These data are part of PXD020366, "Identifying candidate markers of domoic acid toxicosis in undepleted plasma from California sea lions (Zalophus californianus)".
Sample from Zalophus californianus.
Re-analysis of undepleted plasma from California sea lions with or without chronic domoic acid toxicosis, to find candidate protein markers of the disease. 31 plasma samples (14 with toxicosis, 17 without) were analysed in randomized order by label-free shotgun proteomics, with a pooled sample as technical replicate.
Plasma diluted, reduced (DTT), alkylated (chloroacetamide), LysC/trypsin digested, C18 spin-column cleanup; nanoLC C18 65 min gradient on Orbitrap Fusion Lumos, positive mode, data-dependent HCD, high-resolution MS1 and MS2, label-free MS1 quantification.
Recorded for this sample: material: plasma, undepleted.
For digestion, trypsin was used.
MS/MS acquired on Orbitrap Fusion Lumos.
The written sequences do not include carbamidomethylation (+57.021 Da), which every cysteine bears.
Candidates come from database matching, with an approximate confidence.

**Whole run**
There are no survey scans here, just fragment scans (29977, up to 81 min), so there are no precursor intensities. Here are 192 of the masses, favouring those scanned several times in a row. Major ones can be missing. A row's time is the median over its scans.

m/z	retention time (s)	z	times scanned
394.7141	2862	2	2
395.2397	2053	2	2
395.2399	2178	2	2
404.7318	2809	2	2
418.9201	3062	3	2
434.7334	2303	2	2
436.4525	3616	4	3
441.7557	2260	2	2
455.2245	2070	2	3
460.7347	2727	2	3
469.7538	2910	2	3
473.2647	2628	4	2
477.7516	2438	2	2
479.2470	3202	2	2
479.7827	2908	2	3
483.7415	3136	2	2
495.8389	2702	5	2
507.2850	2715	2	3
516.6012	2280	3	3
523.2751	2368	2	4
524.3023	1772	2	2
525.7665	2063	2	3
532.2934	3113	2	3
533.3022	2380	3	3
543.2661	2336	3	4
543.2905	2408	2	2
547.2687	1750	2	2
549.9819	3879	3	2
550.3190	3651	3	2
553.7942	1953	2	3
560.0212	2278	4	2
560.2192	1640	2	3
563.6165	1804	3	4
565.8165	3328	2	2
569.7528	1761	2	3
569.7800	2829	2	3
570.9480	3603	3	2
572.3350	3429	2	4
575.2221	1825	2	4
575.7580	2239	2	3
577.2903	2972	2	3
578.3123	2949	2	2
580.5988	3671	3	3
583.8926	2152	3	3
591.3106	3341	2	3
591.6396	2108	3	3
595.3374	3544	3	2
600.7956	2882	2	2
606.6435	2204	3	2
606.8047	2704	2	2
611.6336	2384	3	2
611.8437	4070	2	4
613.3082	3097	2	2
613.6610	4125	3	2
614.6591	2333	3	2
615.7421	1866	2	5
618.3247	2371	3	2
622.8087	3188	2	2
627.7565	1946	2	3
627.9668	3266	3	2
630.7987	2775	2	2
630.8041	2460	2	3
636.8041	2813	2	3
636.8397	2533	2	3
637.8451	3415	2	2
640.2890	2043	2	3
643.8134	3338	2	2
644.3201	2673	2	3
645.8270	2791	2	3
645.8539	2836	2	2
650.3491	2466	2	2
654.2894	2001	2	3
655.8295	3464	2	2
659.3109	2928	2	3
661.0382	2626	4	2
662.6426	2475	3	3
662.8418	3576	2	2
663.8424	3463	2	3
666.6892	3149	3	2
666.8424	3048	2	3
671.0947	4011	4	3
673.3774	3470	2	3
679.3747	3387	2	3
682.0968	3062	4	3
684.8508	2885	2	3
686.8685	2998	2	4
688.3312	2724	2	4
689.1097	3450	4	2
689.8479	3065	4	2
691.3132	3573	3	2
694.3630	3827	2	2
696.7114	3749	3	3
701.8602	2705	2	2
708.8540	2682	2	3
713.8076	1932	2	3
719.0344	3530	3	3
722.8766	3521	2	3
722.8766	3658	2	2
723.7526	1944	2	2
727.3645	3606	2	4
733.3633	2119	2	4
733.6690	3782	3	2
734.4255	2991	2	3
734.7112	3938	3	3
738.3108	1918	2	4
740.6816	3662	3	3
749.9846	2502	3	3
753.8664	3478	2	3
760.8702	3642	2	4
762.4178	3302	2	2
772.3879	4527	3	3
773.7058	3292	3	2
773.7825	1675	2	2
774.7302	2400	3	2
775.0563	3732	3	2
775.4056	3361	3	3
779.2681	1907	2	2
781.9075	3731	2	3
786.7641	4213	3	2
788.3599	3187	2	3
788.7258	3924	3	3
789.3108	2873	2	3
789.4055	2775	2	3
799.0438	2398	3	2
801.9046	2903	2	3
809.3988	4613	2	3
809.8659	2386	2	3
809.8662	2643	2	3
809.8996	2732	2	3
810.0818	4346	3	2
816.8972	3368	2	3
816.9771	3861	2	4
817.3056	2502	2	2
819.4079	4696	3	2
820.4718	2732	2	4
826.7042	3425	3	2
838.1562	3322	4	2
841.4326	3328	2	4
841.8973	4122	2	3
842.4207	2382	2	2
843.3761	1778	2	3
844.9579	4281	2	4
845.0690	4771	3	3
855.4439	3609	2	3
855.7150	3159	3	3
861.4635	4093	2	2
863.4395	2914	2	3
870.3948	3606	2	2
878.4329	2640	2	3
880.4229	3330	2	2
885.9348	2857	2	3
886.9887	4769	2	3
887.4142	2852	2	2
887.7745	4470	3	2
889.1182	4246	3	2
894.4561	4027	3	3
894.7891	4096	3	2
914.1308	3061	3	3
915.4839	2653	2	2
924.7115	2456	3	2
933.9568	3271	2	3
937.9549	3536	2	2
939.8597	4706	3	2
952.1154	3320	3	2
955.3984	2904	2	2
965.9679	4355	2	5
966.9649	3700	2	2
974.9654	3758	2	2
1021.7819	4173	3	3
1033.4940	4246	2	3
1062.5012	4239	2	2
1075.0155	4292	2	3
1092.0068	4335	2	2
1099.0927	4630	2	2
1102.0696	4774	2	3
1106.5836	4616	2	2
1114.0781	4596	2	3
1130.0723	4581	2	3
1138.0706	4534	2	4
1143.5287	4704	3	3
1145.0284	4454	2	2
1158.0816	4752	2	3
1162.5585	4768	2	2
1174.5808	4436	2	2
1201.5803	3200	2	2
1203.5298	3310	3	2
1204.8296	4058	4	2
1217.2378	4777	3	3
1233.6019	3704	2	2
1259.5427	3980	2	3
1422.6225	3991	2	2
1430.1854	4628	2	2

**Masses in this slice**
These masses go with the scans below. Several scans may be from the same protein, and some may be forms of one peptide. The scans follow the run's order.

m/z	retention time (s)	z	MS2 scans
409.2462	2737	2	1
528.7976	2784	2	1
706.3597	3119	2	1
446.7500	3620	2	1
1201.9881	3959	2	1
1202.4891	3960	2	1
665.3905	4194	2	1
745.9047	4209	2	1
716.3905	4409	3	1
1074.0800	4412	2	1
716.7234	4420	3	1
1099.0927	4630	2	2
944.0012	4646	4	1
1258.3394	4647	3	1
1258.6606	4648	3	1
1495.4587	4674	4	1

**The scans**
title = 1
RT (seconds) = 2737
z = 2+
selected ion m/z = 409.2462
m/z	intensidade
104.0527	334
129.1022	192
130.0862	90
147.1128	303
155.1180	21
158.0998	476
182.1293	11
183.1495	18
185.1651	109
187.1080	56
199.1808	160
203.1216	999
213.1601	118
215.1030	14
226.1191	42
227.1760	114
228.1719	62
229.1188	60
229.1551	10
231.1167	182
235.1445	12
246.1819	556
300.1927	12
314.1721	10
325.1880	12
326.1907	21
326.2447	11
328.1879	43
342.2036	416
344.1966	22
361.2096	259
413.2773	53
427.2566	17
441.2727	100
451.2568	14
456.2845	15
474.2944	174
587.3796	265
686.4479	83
Leading candidate: MVIIDVK
Est. probability: 0.99
Peak identities: 104.0527 immonium M | 129.1022 y1-H2O | 130.0862 y1-NH3 | 147.1128 y1 | 185.1651 int. VI-CO | 187.1080 int. DV-CO | 199.1808 int. II-CO | 203.1216 a2 | 213.1601 int. VI | 215.1030 int. DV | 227.1760 int. II | 228.1719 y2-H2O | 229.1188 int. ID | 229.1551 y2-NH3 | 231.1167 b2 | 246.1819 y2 | 326.1907 b3-H2O | 326.2447 int. VII | 328.1879 int. IDV | 342.2036 int. IID | 361.2096 y3 | 441.2727 int. VIID | 456.2845 y4-H2O | 474.2944 y4 | 587.3796 y5 | 686.4479 y6

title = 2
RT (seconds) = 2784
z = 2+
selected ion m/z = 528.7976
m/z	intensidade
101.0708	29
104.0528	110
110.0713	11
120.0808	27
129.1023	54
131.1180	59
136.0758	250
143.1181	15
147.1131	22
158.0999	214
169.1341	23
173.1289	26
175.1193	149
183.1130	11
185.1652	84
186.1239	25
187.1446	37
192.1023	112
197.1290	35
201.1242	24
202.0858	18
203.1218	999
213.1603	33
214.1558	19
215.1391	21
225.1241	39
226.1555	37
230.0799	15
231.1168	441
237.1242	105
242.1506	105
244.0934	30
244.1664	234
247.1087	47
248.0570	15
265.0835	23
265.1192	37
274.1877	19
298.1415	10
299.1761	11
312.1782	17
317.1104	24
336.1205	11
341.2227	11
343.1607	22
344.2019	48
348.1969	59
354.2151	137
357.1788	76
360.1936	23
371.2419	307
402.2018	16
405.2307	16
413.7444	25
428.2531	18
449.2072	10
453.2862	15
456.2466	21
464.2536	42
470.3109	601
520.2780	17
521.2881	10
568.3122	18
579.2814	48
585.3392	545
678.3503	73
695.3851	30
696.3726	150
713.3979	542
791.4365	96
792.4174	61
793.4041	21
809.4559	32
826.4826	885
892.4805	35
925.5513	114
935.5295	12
Leading candidate: MVLQDVPVR
Est. probability: 0.99
Peak identities: 101.0708 immonium Q | 104.0528 immonium M | 169.1341 int. VP-CO | 175.1193 y1 | 185.1652 int. VL-CO | 197.1290 int. VP | 203.1218 a2 | 213.1603 int. VL | 214.1558 int. LQ-CO | 231.1168 b2 | 242.1506 int. LQ | 244.0934 int. QD | 274.1877 y2 | 341.2227 int. VLQ | 343.1607 int. QDV | 344.2019 b3 | 348.1969 y6-H2O^2+ | 354.2151 y3-NH3 | 357.1788 int. LQD | 371.2419 y3 | 405.2307 y7-NH3^2+ | 413.7444 y7^2+ | 453.2862 y4-NH3 | 456.2466 int. VLQD | 470.3109 y4 | 568.3122 y5-NH3 | 585.3392 y5 | 695.3851 y6-H2O | 696.3726 y6-NH3 | 713.3979 y6 | 809.4559 y7-NH3 | 826.4826 y7 | 925.5513 y8

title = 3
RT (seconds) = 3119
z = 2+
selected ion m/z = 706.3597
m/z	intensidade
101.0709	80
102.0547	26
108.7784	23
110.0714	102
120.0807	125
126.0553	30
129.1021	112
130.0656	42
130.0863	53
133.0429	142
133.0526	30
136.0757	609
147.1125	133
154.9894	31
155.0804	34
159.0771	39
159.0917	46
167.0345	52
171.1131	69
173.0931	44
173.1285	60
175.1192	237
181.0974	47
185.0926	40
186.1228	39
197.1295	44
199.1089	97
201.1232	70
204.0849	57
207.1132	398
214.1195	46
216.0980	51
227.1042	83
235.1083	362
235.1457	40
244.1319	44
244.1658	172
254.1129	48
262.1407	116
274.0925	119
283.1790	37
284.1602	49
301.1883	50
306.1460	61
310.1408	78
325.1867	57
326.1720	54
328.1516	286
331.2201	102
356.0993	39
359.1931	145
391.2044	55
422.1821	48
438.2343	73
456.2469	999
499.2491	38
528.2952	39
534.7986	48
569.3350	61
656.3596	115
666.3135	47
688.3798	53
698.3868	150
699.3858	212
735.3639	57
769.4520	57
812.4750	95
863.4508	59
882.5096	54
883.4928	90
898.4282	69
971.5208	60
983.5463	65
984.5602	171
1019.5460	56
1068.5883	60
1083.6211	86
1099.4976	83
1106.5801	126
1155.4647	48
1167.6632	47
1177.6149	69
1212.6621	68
Leading candidate: unknown

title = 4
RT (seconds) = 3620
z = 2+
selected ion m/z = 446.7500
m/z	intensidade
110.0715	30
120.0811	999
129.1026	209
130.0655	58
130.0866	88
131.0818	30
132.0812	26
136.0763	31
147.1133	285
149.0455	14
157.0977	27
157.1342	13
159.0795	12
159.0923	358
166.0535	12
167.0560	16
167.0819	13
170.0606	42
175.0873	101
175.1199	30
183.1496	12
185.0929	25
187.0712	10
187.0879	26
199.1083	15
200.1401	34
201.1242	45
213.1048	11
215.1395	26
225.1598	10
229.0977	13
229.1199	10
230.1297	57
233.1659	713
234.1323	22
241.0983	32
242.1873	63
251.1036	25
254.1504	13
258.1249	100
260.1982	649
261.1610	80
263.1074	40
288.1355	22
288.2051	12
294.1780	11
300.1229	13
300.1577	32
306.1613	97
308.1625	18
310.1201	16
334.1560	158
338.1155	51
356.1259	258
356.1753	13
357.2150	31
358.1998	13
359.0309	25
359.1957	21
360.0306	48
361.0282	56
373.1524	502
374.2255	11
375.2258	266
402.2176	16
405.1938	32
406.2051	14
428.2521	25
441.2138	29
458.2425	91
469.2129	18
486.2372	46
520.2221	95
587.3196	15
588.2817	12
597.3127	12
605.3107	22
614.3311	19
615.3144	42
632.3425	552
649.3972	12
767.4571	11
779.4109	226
Leading candidate: LFWADLK
Est. probability: 0.75
Peak identities: 120.0811 immonium F | 129.1026 y1-H2O | 130.0866 y1-NH3 | 147.1133 y1 | 159.0923 immonium W | 187.0712 int. AD | 201.1242 int. DL-CO | 229.1199 int. DL | 230.1297 int. WA-CO | 233.1659 a2 | 242.1873 y2-H2O | 258.1249 int. WA | 260.1982 y2 | 261.1610 b2 | 300.1577 int. ADL | 306.1613 int. FW-CO | 308.1625 y5-NH3^2+ | 334.1560 int. FW | 357.2150 y3-H2O | 358.1998 y3-NH3 | 373.1524 int. WAD | 375.2258 y3 | 405.1938 int. FWA | 428.2521 y4-H2O | 486.2372 int. WADL | 520.2221 int. FWAD | 614.3311 y5-H2O | 615.3144 y5-NH3 | 632.3425 y5 | 779.4109 y6

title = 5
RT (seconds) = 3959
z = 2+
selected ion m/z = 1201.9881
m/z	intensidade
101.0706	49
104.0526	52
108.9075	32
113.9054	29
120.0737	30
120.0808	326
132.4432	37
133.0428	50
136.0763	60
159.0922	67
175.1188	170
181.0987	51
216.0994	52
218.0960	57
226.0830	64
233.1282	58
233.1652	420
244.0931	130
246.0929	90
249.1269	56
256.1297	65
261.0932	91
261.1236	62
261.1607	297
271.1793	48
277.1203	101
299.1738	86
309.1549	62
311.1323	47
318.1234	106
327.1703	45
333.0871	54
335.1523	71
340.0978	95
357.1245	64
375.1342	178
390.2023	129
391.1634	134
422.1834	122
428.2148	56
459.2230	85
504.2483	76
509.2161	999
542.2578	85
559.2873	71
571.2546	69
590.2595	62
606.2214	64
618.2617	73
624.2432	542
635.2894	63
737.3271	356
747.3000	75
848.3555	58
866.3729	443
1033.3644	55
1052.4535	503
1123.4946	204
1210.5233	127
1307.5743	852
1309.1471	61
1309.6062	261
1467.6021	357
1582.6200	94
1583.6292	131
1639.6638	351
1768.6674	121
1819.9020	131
Leading candidate: LFENMEGDCPSAWEIDSSCR
Est. probability: 0.99
Peak identities: 104.0526 immonium M | 120.0808 immonium F | 133.0428 immonium C(cam) | 159.0922 immonium W | 175.1188 y1 | 216.0994 int. EN-CO | 218.0960 int. NM-CO | 226.0830 int. EN-H2O | 233.1652 a2 | 244.0931 int. EN | 246.0929 int. NM | 249.1269 int. FE-CO | 256.1297 int. PSA | 261.0932 int. ME | 261.1607 b2 | 277.1203 int. FE | 318.1234 y2-NH3 | 333.0871 int. GDC | 335.1523 y2 | 357.1245 int. ENM-H2O | 375.1342 int. ENM | 390.2023 b3 | 391.1634 int. FEN | 422.1834 y3 | 504.2483 b4 | 509.2161 y4 | 571.2546 int. PSAWE | 618.2617 b5-NH3 | 624.2432 y5 | 635.2894 b5 | 737.3271 y6 | 747.3000 b6-NH3 | 848.3555 y7-H2O | 866.3729 y7 | 1052.4535 y8 | 1123.4946 y9 | 1210.5233 y10 | 1307.5743 y11 | 1467.6021 y12 | 1582.6200 y13 | 1583.6292 y13 isotope | 1639.6638 y14

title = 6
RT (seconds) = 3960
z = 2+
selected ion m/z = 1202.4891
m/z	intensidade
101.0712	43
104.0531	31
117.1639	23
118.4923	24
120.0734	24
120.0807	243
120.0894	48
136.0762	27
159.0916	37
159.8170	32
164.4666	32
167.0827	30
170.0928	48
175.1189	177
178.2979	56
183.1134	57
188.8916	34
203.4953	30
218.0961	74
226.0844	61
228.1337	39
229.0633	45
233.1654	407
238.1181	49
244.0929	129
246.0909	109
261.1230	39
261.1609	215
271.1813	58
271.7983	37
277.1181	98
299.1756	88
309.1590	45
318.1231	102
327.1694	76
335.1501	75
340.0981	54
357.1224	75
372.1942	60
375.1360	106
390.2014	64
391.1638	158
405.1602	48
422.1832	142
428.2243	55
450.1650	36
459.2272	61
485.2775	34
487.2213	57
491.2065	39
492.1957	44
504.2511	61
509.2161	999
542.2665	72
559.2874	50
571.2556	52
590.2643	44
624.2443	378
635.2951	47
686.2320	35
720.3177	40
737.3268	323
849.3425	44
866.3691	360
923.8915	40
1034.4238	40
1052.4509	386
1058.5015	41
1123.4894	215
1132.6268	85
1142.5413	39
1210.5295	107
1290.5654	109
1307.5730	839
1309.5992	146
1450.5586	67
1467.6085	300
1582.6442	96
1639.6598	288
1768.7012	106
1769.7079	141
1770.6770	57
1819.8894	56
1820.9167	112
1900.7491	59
Leading candidate: LFENMEGDCPSAWEIDSSCR isolated at M+1
Est. probability: 0.99
Peak identities: 104.0531 immonium M | 120.0807 immonium F | 159.0916 immonium W | 175.1189 y1 | 218.0961 int. NM-CO | 226.0844 int. EN-H2O | 233.1654 a2 | 244.0929 int. EN | 246.0909 int. NM | 261.1609 b2 | 277.1181 int. FE | 318.1231 y2-NH3 | 335.1501 y2 | 357.1224 int. ENM-H2O | 372.1942 b3-H2O | 375.1360 int. ENM | 390.2014 b3 | 391.1638 int. FEN | 405.1602 y3-NH3 | 422.1832 y3 | 487.2213 b4-NH3 | 491.2065 y4-H2O | 492.1957 y4-NH3 | 504.2511 b4 | 509.2161 y4 | 571.2556 int. PSAWE | 624.2443 y5 | 635.2951 b5 | 737.3268 y6 | 849.3425 y7-NH3 | 866.3691 y7 | 1052.4509 y8 | 1123.4894 y9 | 1210.5295 y10 | 1307.5730 y11 | 1467.6085 y12 | 1582.6442 y13 | 1639.6598 y14 | 1768.7012 y15 | 1769.7079 y15 isotope

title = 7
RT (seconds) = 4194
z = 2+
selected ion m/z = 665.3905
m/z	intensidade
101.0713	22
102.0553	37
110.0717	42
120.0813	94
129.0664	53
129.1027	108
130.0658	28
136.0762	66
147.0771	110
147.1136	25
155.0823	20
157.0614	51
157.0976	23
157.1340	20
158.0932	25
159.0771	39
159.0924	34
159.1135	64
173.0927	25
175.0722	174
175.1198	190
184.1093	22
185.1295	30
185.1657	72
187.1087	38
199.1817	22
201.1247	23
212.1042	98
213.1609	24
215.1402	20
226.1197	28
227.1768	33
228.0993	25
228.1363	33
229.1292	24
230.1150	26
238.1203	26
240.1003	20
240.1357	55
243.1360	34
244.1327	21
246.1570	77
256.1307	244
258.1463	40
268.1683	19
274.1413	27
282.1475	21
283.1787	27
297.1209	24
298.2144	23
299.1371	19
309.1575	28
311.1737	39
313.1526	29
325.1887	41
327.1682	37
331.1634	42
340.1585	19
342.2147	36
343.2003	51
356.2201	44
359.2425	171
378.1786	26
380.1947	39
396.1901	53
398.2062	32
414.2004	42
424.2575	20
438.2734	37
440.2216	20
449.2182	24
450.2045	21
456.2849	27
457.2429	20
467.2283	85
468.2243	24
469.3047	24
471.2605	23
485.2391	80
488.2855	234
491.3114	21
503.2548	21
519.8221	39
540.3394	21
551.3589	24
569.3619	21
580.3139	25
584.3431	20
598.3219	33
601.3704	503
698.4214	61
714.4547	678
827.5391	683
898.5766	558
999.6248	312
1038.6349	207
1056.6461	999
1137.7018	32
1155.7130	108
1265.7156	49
Leading candidate: SSVGTALLLELAR
Est. probability: 0.99
Peak identities: 102.0553 immonium E | 129.1027 int. VG-CO | 147.0771 a2 | 155.0823 int. TA-H2O | 157.0614 b2-H2O | 157.0976 int. VG | 157.1340 int. AL-CO | 158.0932 y1-NH3 | 159.0771 int. GT | 159.1135 int. SV-CO | 173.0927 int. TA | 175.0722 b2 | 175.1198 y1 | 185.1295 int. AL | 187.1087 int. SV | 199.1817 int. LL-CO | 212.1042 int. GTA-H2O | 215.1402 int. LE-CO | 226.1197 int. SVG-H2O | 227.1768 int. LL | 229.1292 y2-NH3 | 230.1150 int. GTA | 240.1357 int. VGT-H2O | 243.1360 int. LE | 244.1327 int. SVG | 246.1570 y2 | 256.1307 b3-H2O | 258.1463 int. VGT | 274.1413 b3 | 298.2144 int. ALL | 313.1526 b4-H2O | 331.1634 b4 | 342.2147 y3-NH3 | 343.2003 int. GTAL | 356.2201 int. LLE | 359.2425 y3 | 414.2004 b5-H2O | 469.3047 int. LLLE | 471.2605 y4-NH3 | 485.2391 b6-H2O | 488.2855 y4 | 491.3114 y9-H2O^2+ | 519.8221 y10-H2O^2+ | 569.3619 y11-H2O^2+ | 584.3431 y5-NH3 | 598.3219 b7-H2O | 601.3704 y5 | 714.4547 y6 | 827.5391 y7 | 898.5766 y8 | 999.6248 y9 | 1038.6349 y10-H2O | 1056.6461 y10 | 1137.7018 y11-H2O | 1155.7130 y11

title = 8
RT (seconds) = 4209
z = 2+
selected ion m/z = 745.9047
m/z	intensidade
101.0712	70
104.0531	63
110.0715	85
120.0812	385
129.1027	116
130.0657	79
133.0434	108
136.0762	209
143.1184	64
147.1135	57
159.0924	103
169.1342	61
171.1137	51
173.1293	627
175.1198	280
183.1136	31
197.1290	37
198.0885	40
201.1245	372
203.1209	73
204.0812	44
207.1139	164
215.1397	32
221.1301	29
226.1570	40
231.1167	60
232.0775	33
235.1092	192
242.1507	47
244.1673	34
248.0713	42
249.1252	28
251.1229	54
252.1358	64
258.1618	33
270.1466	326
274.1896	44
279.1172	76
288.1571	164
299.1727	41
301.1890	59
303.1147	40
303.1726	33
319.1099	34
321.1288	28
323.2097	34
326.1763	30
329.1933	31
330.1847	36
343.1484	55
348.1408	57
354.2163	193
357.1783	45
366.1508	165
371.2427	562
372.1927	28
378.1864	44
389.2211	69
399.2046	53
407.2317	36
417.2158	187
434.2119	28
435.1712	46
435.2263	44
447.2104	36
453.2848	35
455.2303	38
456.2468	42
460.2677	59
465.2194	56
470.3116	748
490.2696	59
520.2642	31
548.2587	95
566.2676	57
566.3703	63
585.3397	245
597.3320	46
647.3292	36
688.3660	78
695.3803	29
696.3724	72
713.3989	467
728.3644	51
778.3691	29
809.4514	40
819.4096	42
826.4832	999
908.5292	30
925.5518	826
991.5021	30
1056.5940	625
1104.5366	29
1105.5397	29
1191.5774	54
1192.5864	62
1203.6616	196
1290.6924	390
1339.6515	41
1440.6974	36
Against scan 2, the neutral mass is about 434.21 Da heavier. Shared peaks include that scan's y1, y2, y3, y4, y5, y6, y7 and y8.
Leading candidate: SLSFMVLQDVPVR
Est. probability: 0.99
Peak identities: 101.0712 immonium Q | 104.0531 immonium M | 120.0812 immonium F | 169.1342 int. VP-CO | 173.1293 a2 | 175.1198 y1 | 183.1136 b2-H2O | 197.1290 int. VP | 201.1245 b2 | 203.1209 int. MV-CO | 207.1139 int. SF-CO | 231.1167 int. MV | 235.1092 int. SF | 242.1507 int. LQ | 251.1229 int. FM-CO | 270.1466 b3-H2O | 274.1896 y2 | 279.1172 int. FM | 288.1571 b3 | 348.1408 int. SFM-H2O | 354.2163 y3-NH3 | 357.1783 int. LQD | 366.1508 int. SFM | 371.2427 y3 | 378.1864 int. FMV | 407.2317 a4 | 417.2158 b4-H2O | 435.2263 b4 | 453.2848 y4-NH3 | 456.2468 int. VLQD | 465.2194 int. SFMV | 470.3116 y4 | 548.2587 b5-H2O | 566.2676 b5 | 585.3397 y5 | 647.3292 b6-H2O | 696.3724 y6-NH3 | 713.3989 y6 | 809.4514 y7-NH3 | 826.4832 y7 | 908.5292 y8-NH3 | 925.5518 y8 | 1056.5940 y9 | 1203.6616 y10 | 1290.6924 y11

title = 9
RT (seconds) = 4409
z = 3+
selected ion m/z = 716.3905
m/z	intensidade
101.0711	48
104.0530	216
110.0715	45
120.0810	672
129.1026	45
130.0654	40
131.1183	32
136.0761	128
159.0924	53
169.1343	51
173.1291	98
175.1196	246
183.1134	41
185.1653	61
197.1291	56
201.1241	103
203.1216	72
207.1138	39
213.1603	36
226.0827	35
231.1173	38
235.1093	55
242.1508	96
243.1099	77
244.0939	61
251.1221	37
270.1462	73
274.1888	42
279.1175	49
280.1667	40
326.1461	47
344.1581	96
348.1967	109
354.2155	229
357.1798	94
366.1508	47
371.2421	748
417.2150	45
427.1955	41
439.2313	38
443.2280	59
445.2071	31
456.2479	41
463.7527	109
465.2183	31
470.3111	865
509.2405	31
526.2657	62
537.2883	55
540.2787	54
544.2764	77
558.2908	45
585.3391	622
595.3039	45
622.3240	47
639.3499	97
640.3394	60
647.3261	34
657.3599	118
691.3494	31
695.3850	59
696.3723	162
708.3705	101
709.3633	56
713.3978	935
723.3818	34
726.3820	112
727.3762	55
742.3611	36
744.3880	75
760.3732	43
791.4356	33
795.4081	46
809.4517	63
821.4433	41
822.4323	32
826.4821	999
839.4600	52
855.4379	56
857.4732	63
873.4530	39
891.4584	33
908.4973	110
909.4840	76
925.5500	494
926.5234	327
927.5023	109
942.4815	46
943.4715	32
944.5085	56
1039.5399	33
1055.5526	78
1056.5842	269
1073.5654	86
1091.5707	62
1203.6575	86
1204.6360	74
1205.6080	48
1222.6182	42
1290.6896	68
Compared with scan 8, the neutral mass is about 656.35 Da heavier. The peaks in common include scan 8's y4, y5, y6, y7, y8, y9, y10 and y11. Shifted by that mass: that scan's b2 to 857.4732 (b8 here), b3 to 944.5085 (b9 here), b4 to 1091.5707 (b10 here), b5 to 1222.6182 (b11 here).
Leading candidate: VTNQTLSLSFMVLQDVPVR
Est. probability: 0.99
Peak identities: 101.0711 immonium Q | 104.0530 immonium M | 120.0810 immonium F | 169.1343 int. VP-CO | 173.1291 a2 | 175.1196 y1 | 183.1134 b2-H2O | 185.1653 int. VL-CO | 197.1291 int. VP | 201.1241 b2 | 203.1216 int. MV-CO | 207.1138 int. SF-CO | 213.1603 int. VL | 231.1173 int. MV | 235.1093 int. SF | 242.1508 int. LQ | 243.1099 int. NQ | 244.0939 int. QD | 251.1221 int. FM-CO | 274.1888 y2 | 279.1175 int. FM | 326.1461 int. TNQ-H2O | 344.1581 int. TNQ | 348.1967 y6-H2O^2+ | 354.2155 y3-NH3 | 357.1798 int. LQD | 366.1508 int. SFM | 371.2421 y3 | 443.2280 b4 | 445.2071 int. TNQT | 456.2479 int. VLQD | 465.2183 int. SFMV | 470.3111 y4 | 526.2657 b5-H2O | 544.2764 b5 | 585.3391 y5 | 639.3499 b6-H2O | 640.3394 b6-NH3 | 657.3599 b6 | 695.3850 y6-H2O | 696.3723 y6-NH3 | 713.3978 y6 | 726.3820 b7-H2O | 744.3880 b7 | 809.4517 y7-NH3 | 826.4821 y7 | 839.4600 b8-H2O | 857.4732 b8 | 908.4973 y16-NH3^2+ | 925.5500 y8 | 944.5085 b9 | 1056.5842 y9 | 1073.5654 b10-H2O | 1091.5707 b10 | 1203.6575 y10 | 1222.6182 b11 | 1290.6896 y11

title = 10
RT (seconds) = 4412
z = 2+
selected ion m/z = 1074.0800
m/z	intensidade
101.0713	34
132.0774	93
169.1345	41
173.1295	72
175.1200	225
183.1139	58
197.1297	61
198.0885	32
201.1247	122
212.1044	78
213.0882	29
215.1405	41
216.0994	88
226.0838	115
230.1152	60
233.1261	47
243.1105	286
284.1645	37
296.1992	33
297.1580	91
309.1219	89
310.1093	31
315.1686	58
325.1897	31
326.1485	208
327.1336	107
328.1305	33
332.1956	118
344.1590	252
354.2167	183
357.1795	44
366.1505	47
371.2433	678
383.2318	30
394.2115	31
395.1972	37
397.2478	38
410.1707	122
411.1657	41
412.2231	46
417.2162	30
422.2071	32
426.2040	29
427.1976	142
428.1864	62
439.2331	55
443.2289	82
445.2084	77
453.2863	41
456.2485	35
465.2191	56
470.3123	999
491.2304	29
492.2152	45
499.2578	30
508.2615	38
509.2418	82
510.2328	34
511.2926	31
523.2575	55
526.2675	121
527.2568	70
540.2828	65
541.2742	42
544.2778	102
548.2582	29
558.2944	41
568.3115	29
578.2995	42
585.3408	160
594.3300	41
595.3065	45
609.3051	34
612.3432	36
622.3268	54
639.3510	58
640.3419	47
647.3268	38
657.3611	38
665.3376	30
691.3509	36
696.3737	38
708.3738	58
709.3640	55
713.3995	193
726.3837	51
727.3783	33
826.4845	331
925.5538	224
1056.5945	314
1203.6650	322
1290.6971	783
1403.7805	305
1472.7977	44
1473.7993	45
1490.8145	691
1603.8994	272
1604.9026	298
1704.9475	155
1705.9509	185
The same neutral mass as scan 9, at another charge and at about the same time. Recurring here: scan 9's y4, y5, y6, y7, y8, y9, y10 and y11.
Leading candidate: VTNQTLSLSFMVLQDVPVR
Est. probability: 0.99
Peak identities: 101.0713 immonium Q | 169.1345 int. VP-CO | 173.1295 a2 | 175.1200 y1 | 183.1139 b2-H2O | 197.1297 int. VP | 198.0885 int. TN-H2O | 201.1247 b2 | 212.1044 int. QT-H2O | 215.1405 int. TL | 216.0994 int. TN | 230.1152 int. QT | 243.1105 int. NQ | 296.1992 int. VPV | 297.1580 b3-H2O | 315.1686 b3 | 326.1485 int. TNQ-H2O | 344.1590 int. TNQ | 354.2167 y3-NH3 | 357.1795 int. LQD | 366.1505 int. SFM | 371.2433 y3 | 426.2040 b4-NH3 | 443.2289 b4 | 445.2084 int. TNQT | 453.2863 y4-NH3 | 456.2485 int. VLQD | 465.2191 int. SFMV | 470.3123 y4 | 526.2675 b5-H2O | 544.2778 b5 | 568.3115 y5-NH3 | 585.3408 y5 | 639.3510 b6-H2O | 657.3611 b6 | 696.3737 y6-NH3 | 713.3995 y6 | 726.3837 b7-H2O | 826.4845 y7 | 925.5538 y8 | 1056.5945 y9 | 1203.6650 y10 | 1290.6971 y11 | 1403.7805 y12 | 1472.7977 y13-H2O | 1473.7993 y13-NH3 | 1490.8145 y13 | 1603.8994 y14 | 1604.9026 y14 isotope | 1704.9475 y15 | 1705.9509 y15 isotope

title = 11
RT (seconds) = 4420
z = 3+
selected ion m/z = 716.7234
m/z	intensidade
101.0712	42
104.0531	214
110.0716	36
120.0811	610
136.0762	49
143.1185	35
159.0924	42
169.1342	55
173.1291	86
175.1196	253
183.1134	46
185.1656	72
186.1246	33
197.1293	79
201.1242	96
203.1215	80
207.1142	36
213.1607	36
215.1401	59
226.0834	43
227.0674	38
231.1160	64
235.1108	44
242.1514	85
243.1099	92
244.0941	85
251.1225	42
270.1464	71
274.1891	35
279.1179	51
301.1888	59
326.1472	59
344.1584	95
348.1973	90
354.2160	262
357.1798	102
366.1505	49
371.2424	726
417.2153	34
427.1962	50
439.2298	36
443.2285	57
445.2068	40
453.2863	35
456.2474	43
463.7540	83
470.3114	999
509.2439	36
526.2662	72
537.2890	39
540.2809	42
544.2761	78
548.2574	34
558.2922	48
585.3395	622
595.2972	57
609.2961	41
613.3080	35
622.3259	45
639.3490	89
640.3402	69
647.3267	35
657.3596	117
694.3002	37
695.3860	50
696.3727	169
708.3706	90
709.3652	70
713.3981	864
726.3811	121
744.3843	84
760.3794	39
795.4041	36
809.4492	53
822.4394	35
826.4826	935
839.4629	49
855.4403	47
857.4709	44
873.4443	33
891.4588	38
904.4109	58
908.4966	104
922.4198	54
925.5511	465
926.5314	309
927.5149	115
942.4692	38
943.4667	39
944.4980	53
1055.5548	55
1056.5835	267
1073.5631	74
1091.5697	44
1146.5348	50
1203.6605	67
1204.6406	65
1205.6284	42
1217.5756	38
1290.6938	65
Leading candidate: VTNQTLSLSFMVLQDVPVR isolated at M+1
Est. probability: 0.99
Peak identities: 101.0712 immonium Q | 104.0531 immonium M | 120.0811 immonium F | 169.1342 int. VP-CO | 173.1291 a2 | 175.1196 y1 | 183.1134 b2-H2O | 185.1656 int. VL-CO | 186.1246 y3^2+ | 197.1293 int. VP | 201.1242 b2 | 203.1215 int. MV-CO | 207.1142 int. SF-CO | 213.1607 int. VL | 215.1401 int. TL | 231.1160 int. MV | 235.1108 int. SF | 242.1514 int. LQ | 243.1099 int. NQ | 244.0941 int. QD | 251.1225 int. FM-CO | 274.1891 y2 | 279.1179 int. FM | 326.1472 int. TNQ-H2O | 344.1584 int. TNQ | 348.1973 y6-H2O^2+ | 354.2160 y3-NH3 | 357.1798 int. LQD | 366.1505 int. SFM | 371.2424 y3 | 443.2285 b4 | 445.2068 int. TNQT | 453.2863 y4-NH3 | 456.2474 int. VLQD | 470.3114 y4 | 526.2662 b5-H2O | 544.2761 b5 | 585.3395 y5 | 639.3490 b6-H2O | 657.3596 b6 | 695.3860 y6-H2O | 696.3727 y6-NH3 | 713.3981 y6 | 726.3811 b7-H2O | 809.4492 y7-NH3 | 826.4826 y7 | 839.4629 b8-H2O | 857.4709 b8 | 908.4966 y16-NH3^2+ | 925.5511 y8 | 1056.5835 y9 | 1073.5631 b10-H2O | 1091.5697 b10 | 1203.6605 y10 | 1290.6938 y11

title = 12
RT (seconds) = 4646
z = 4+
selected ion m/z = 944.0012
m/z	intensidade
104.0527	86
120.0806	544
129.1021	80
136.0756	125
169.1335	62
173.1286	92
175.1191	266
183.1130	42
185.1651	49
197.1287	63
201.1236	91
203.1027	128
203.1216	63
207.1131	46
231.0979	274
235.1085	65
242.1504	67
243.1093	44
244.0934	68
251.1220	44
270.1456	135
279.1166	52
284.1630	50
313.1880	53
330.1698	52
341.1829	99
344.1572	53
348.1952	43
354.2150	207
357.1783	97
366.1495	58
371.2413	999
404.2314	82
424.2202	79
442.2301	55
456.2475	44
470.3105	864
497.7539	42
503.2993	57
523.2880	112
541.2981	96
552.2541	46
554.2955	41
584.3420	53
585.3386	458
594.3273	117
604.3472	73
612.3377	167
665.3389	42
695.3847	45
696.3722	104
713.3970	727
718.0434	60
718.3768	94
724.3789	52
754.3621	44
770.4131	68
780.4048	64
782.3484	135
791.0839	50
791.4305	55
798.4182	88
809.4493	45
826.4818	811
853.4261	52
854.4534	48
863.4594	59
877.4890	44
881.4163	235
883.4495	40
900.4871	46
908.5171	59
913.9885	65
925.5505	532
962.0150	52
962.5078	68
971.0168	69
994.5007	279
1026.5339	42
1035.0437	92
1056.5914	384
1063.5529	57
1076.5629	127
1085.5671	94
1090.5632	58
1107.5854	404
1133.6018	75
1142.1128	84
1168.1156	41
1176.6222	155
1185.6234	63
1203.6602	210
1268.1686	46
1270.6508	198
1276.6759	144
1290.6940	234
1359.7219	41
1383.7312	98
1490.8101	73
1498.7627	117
Relative to scan 9, the neutral mass is about 1625.83 Da heavier. Recurring here: that scan's y4, y5, y6, y7, y8, y9, y10 and y11.
Leading candidate: TEVSNNHVLIYLDKVTNQTLSLSFMVLQDVPVR
Est. probability: 0.99
Peak identities: 104.0527 immonium M | 120.0806 immonium F | 136.0756 immonium Y | 169.1335 int. VP-CO | 173.1286 int. VT-CO | 175.1191 y1 | 183.1130 int. VT-H2O | 197.1287 int. VP | 201.1236 int. VT | 203.1027 a2 | 207.1131 int. SF-CO | 231.0979 b2 | 235.1085 int. SF | 242.1504 int. LQ | 243.1093 int. NQ | 244.0934 int. QD | 251.1220 int. FM-CO | 279.1166 int. FM | 330.1698 b3 | 344.1572 int. TNQ | 348.1952 y6-H2O^2+ | 354.2150 y3-NH3 | 357.1783 int. LQD | 366.1495 int. SFM | 371.2413 y3 | 456.2475 int. VLQD | 470.3105 y4 | 497.7539 b9^2+ | 554.2955 b10^2+ | 585.3386 y5 | 695.3847 y6-H2O | 696.3722 y6-NH3 | 713.3970 y6 | 782.3484 b7 | 809.4493 y7-NH3 | 826.4818 y7 | 853.4261 a8 | 854.4534 b15-H2O^2+ | 863.4594 b15^2+ | 881.4163 b8 | 908.5171 y8-NH3 | 913.9885 b16^2+ | 925.5505 y8 | 962.0150 b17-H2O^2+ | 971.0168 b17^2+ | 994.5007 b9 | 1026.5339 b18-NH3^2+ | 1035.0437 b18^2+ | 1056.5914 y9 | 1076.5629 b19-H2O^2+ | 1085.5671 b19^2+ | 1090.5632 b10-NH3 | 1107.5854 b10 | 1133.6018 b20-NH3^2+ | 1142.1128 b20^2+ | 1176.6222 b21-H2O^2+ | 1185.6234 b21^2+ | 1203.6602 y10 | 1270.6508 b11 | 1276.6759 b23-H2O^2+ | 1290.6940 y11 | 1383.7312 b12 | 1490.8101 y13 | 1498.7627 b13

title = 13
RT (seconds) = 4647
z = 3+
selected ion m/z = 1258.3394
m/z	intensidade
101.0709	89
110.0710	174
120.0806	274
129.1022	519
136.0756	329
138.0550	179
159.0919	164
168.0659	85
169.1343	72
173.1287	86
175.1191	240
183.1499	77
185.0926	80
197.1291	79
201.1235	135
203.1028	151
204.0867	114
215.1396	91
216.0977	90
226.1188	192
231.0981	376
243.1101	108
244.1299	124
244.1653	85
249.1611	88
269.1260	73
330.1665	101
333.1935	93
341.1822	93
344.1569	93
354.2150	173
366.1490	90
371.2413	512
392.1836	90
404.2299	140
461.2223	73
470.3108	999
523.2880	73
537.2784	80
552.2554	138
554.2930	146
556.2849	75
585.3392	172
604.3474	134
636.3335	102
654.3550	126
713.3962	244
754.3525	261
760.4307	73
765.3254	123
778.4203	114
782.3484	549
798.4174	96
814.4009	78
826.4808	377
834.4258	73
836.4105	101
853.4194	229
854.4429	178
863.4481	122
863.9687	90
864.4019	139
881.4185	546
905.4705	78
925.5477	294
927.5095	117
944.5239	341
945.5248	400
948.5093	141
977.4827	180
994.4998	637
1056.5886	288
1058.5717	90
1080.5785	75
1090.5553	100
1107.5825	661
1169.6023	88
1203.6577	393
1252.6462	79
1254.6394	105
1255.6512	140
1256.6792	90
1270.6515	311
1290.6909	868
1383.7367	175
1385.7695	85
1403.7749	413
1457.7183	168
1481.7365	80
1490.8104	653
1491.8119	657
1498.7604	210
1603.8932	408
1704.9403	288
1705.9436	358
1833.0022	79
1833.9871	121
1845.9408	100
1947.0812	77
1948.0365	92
Same neutral mass as scan 12, at another charge and at about the same time. Shared peaks include that scan's y5, y6, y7, y8, y9, y10, y11 and y13.
Leading candidate: TEVSNNHVLIYLDKVTNQTLSLSFMVLQDVPVR
Est. probability: 0.99
Peak identities: 101.0709 immonium Q | 110.0710 immonium H | 120.0806 immonium F | 136.0756 immonium Y | 169.1343 int. VP-CO | 173.1287 int. VT-CO | 175.1191 y1 | 197.1291 int. VP | 201.1235 int. VT | 203.1028 a2 | 215.1396 int. TL | 216.0977 int. TN | 231.0981 b2 | 243.1101 int. NQ | 244.1299 int. DK | 330.1665 b3 | 344.1569 int. TNQ | 354.2150 y3-NH3 | 366.1490 int. SFM | 371.2413 y3 | 392.1836 int. YLD | 470.3108 y4 | 554.2930 b10^2+ | 585.3392 y5 | 713.3962 y6 | 754.3525 a7 | 765.3254 b7-NH3 | 782.3484 b7 | 826.4808 y7 | 853.4194 a8 | 881.4185 b8 | 905.4705 b16-NH3^2+ | 925.5477 y8 | 994.4998 b9 | 1056.5886 y9 | 1090.5553 b10-NH3 | 1107.5825 b10 | 1203.6577 y10 | 1270.6515 b11 | 1290.6909 y11 | 1383.7367 b12 | 1385.7695 y12-H2O | 1403.7749 y12 | 1481.7365 b13-NH3 | 1490.8104 y13 | 1491.8119 y13 isotope | 1498.7604 b13 | 1603.8932 y14 | 1704.9403 y15 | 1705.9436 y15 isotope | 1833.0022 y16

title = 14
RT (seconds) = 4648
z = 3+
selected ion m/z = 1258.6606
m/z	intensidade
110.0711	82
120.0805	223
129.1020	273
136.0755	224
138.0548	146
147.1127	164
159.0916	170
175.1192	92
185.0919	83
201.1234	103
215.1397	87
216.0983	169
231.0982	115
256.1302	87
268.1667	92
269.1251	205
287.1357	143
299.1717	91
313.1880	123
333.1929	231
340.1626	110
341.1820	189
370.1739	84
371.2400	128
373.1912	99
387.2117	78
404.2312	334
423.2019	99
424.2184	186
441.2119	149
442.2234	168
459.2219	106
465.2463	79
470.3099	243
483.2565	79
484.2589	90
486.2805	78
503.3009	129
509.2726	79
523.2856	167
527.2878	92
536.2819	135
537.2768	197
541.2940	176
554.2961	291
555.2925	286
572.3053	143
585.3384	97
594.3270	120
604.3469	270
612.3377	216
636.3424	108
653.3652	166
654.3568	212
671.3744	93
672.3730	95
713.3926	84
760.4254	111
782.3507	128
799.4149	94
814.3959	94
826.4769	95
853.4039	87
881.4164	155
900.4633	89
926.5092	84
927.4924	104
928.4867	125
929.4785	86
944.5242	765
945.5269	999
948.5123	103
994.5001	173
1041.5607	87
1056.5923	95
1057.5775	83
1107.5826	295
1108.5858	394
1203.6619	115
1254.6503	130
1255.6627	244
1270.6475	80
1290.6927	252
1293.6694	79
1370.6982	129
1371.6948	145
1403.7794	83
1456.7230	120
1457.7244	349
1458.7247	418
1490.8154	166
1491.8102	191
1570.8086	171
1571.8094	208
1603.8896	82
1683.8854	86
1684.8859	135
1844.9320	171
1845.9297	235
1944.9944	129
Relative to scan 13, this peptide measures about 0.96 Da heavier. Shared peaks include scan 13's y6, y7, y9, y10, y11, y12, y13 and y14.
Leading candidate: TEVSNNHVLIYLDKVTN[+0.9840]QTLSLSFMVLQDVPVR
Est. probability: 0.65
Alternatives: TEVSNNHVLIYLDKVTNQ[+0.9840]TLSLSFMVLQDVPVR (prob. 0.15); TEVSNNHVLIYLDKVTNQTLSLSFMVLQDVPVR isolated at M+1 (prob. 0.05)
A deamidated peptide is hard to tell from a heavier isotope of the unmodified one.
Peak identities for the leading candidate: 110.0711 immonium H | 120.0805 immonium F | 136.0755 immonium Y | 175.1192 y1 | 231.0982 b2 | 371.2400 y3 | 441.2119 b8^2+ | 470.3099 y4 | 554.2961 b10^2+ | 585.3384 y5 | 713.3926 y6 | 782.3507 b7 | 826.4769 y7 | 881.4164 b8 | 994.5001 b9 | 1056.5923 y9 | 1107.5826 b10 | 1108.5858 b10 isotope | 1203.6619 y10 | 1270.6475 b11 | 1290.6927 y11 | 1403.7794 y12 | 1490.8154 y13 | 1491.8102 y13 isotope | 1603.8896 y14

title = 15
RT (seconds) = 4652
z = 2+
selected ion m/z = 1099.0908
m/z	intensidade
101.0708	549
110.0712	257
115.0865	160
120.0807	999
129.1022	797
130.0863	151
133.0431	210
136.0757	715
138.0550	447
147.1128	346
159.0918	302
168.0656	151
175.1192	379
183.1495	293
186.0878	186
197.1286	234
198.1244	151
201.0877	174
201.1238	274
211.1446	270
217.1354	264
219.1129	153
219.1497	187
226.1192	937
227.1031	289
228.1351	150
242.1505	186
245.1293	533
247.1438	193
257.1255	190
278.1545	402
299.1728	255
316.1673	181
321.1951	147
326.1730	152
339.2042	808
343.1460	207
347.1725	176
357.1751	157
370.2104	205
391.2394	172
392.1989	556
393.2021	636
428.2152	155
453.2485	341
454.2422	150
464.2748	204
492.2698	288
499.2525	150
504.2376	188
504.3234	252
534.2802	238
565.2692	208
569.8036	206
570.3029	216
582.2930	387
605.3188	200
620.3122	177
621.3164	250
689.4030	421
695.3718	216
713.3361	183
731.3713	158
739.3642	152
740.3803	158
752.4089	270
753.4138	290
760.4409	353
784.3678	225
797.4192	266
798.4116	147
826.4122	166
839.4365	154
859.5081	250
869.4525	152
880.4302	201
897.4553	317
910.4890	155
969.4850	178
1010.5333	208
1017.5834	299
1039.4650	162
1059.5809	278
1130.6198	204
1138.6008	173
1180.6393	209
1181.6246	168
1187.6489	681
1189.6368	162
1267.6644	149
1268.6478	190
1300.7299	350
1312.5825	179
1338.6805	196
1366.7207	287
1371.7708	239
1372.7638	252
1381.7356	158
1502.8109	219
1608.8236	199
Leading candidate: IPQLNEMALGAAEVAGQLIMK
Est. probability: 0.99
Peak identities: 101.0708 immonium Q | 129.1022 y1-H2O | 130.0863 y1-NH3 | 147.1128 y1 | 183.1495 a2 | 211.1446 b2 | 228.1351 int. VAG | 242.1505 int. ALG | 257.1255 int. AGQ | 278.1545 y2 | 299.1728 int. GQL | 316.1673 int. MAL | 321.1951 b3-H2O | 339.2042 b3 | 357.1751 int. LNE | 370.2104 int. AGQL | 391.2394 y3 | 453.2485 int. PQLN | 504.3234 y4 | 582.2930 int. PQLNE | 689.4030 y6 | 695.3718 b6 | 760.4409 y7 | 826.4122 b7 | 859.5081 y8 | 869.4525 a8 | 880.4302 b8-NH3 | 897.4553 b8 | 1010.5333 b9 | 1059.5809 y10 | 1130.6198 y11 | 1138.6008 b11 | 1187.6489 y12 | 1300.7299 y13 | 1338.6805 b13 | 1371.7708 y14 | 1372.7638 y14 isotope | 1502.8109 y15

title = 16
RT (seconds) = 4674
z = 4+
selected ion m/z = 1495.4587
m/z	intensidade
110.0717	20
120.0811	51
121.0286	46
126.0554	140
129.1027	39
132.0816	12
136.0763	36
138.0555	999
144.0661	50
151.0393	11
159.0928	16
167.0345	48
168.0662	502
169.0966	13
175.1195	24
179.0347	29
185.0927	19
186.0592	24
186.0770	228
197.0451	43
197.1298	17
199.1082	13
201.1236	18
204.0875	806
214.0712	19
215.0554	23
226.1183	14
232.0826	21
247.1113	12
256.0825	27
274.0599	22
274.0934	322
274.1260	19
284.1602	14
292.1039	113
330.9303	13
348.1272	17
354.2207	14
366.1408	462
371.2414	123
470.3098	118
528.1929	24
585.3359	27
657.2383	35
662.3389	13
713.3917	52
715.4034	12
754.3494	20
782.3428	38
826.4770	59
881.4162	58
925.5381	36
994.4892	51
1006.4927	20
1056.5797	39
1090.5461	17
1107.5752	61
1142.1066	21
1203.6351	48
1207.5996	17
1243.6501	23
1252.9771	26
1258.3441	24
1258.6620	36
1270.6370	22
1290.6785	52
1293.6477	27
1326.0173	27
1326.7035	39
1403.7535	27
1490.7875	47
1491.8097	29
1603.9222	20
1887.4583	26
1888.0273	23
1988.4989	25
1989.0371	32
Leading candidate: TEVSNNHVLIYLDKVTNQTLSLSFMVLQDVPVR, glycosylated (about 2206 Da of glycan, composition uncertain)
Est. probability: 0.90
Peak identities: 110.0717 immonium H | 120.0811 immonium F | 136.0763 immonium Y | 138.0555 oxonium HexNAc fragment | 144.0661 oxonium HexNAc fragment | 168.0662 oxonium HexNAc-2H2O | 175.1195 y1 | 186.0770 oxonium HexNAc-H2O | 197.1298 int. VP | 201.1236 int. VT | 204.0875 oxonium HexNAc | 274.0934 oxonium NeuAc-H2O | 292.1039 oxonium NeuAc | 366.1408 oxonium HexHexNAc | 371.2414 y3 | 470.3098 y4 | 528.1929 oxonium Hex2HexNAc | 585.3359 y5 | 657.2383 oxonium HexHexNAcNeuAc | 713.3917 y6 | 754.3494 a7 | 782.3428 b7 | 826.4770 y7 | 881.4162 b8 | 925.5381 y8 | 994.4892 b9 | 1056.5797 y9 | 1090.5461 b10-NH3 | 1107.5752 b10 | 1142.1066 b20^2+ | 1203.6351 y10 | 1243.6501 y22-NH3^2+ | 1258.3441 Y0^3+ | 1270.6370 b11 | 1290.6785 y11 | 1326.0173 Y1^3+ | 1403.7535 y12 | 1490.7875 y13

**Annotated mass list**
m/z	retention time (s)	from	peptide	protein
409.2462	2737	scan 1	MVIIDVK	Alpha-2-macroglobulin (A0A6J2D0A8)
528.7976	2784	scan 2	MVLQDVPVR	Alpha-2-macroglobulin (A0A6J2D0A8)
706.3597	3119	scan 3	no label	-
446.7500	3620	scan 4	LFWADLK (uncertain)	TFRC, if the peptide is right
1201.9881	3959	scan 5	LFENMEGDCPSAWEIDSSCR	TFRC
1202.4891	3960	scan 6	LFENMEGDCPSAWEIDSSCR isolated at M+1	TFRC
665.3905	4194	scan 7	SSVGTALLLELAR	TFRC
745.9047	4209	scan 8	SLSFMVLQDVPVR	Alpha-2-macroglobulin (A0A6J2D0A8)
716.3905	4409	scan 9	VTNQTLSLSFMVLQDVPVR	Alpha-2-macroglobulin (A0A6J2D0A8)
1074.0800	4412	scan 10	VTNQTLSLSFMVLQDVPVR	Alpha-2-macroglobulin (A0A6J2D0A8)
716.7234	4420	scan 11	VTNQTLSLSFMVLQDVPVR isolated at M+1	Alpha-2-macroglobulin (A0A6J2D0A8)
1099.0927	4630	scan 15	IPQLNEMALGAAEVAGQLIMK	TFRC
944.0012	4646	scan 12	TEVSNNHVLIYLDKVTNQTLSLSFMVLQDVPVR	Alpha-2-macroglobulin (A0A6J2D0A8)
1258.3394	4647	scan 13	TEVSNNHVLIYLDKVTNQTLSLSFMVLQDVPVR	Alpha-2-macroglobulin (A0A6J2D0A8)
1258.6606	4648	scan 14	TEVSNNHVLIYLDKVTN[+0.9840]QTLSLSFMVLQDVPVR (uncertain)	Alpha-2-macroglobulin (A0A6J2D0A8)
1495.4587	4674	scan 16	TEVSNNHVLIYLDKVTNQTLSLSFMVLQDVPVR with an N-glycan of about 2206 Da, composition not settled	Alpha-2-macroglobulin (A0A6J2D0A8)

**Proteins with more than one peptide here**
- Scans 1, 2, 8, 9, 10, 11, 12, 13, 14 and 16: 5 peptides of Alpha-2-macroglobulin (LOC113922167, A0A6J2D0A8). These scans cover residues 1379-1385 and 1409-1441 of its 1480 residues.
- Scans 5, 6, 7 and 15: 3 peptides of Transferrin receptor protein 1 (TFRC, A0A6J2C7U6). These scans cover residues 355-374, 429-441 and 590-610 of its 770 residues. Scan 4 may belong here too.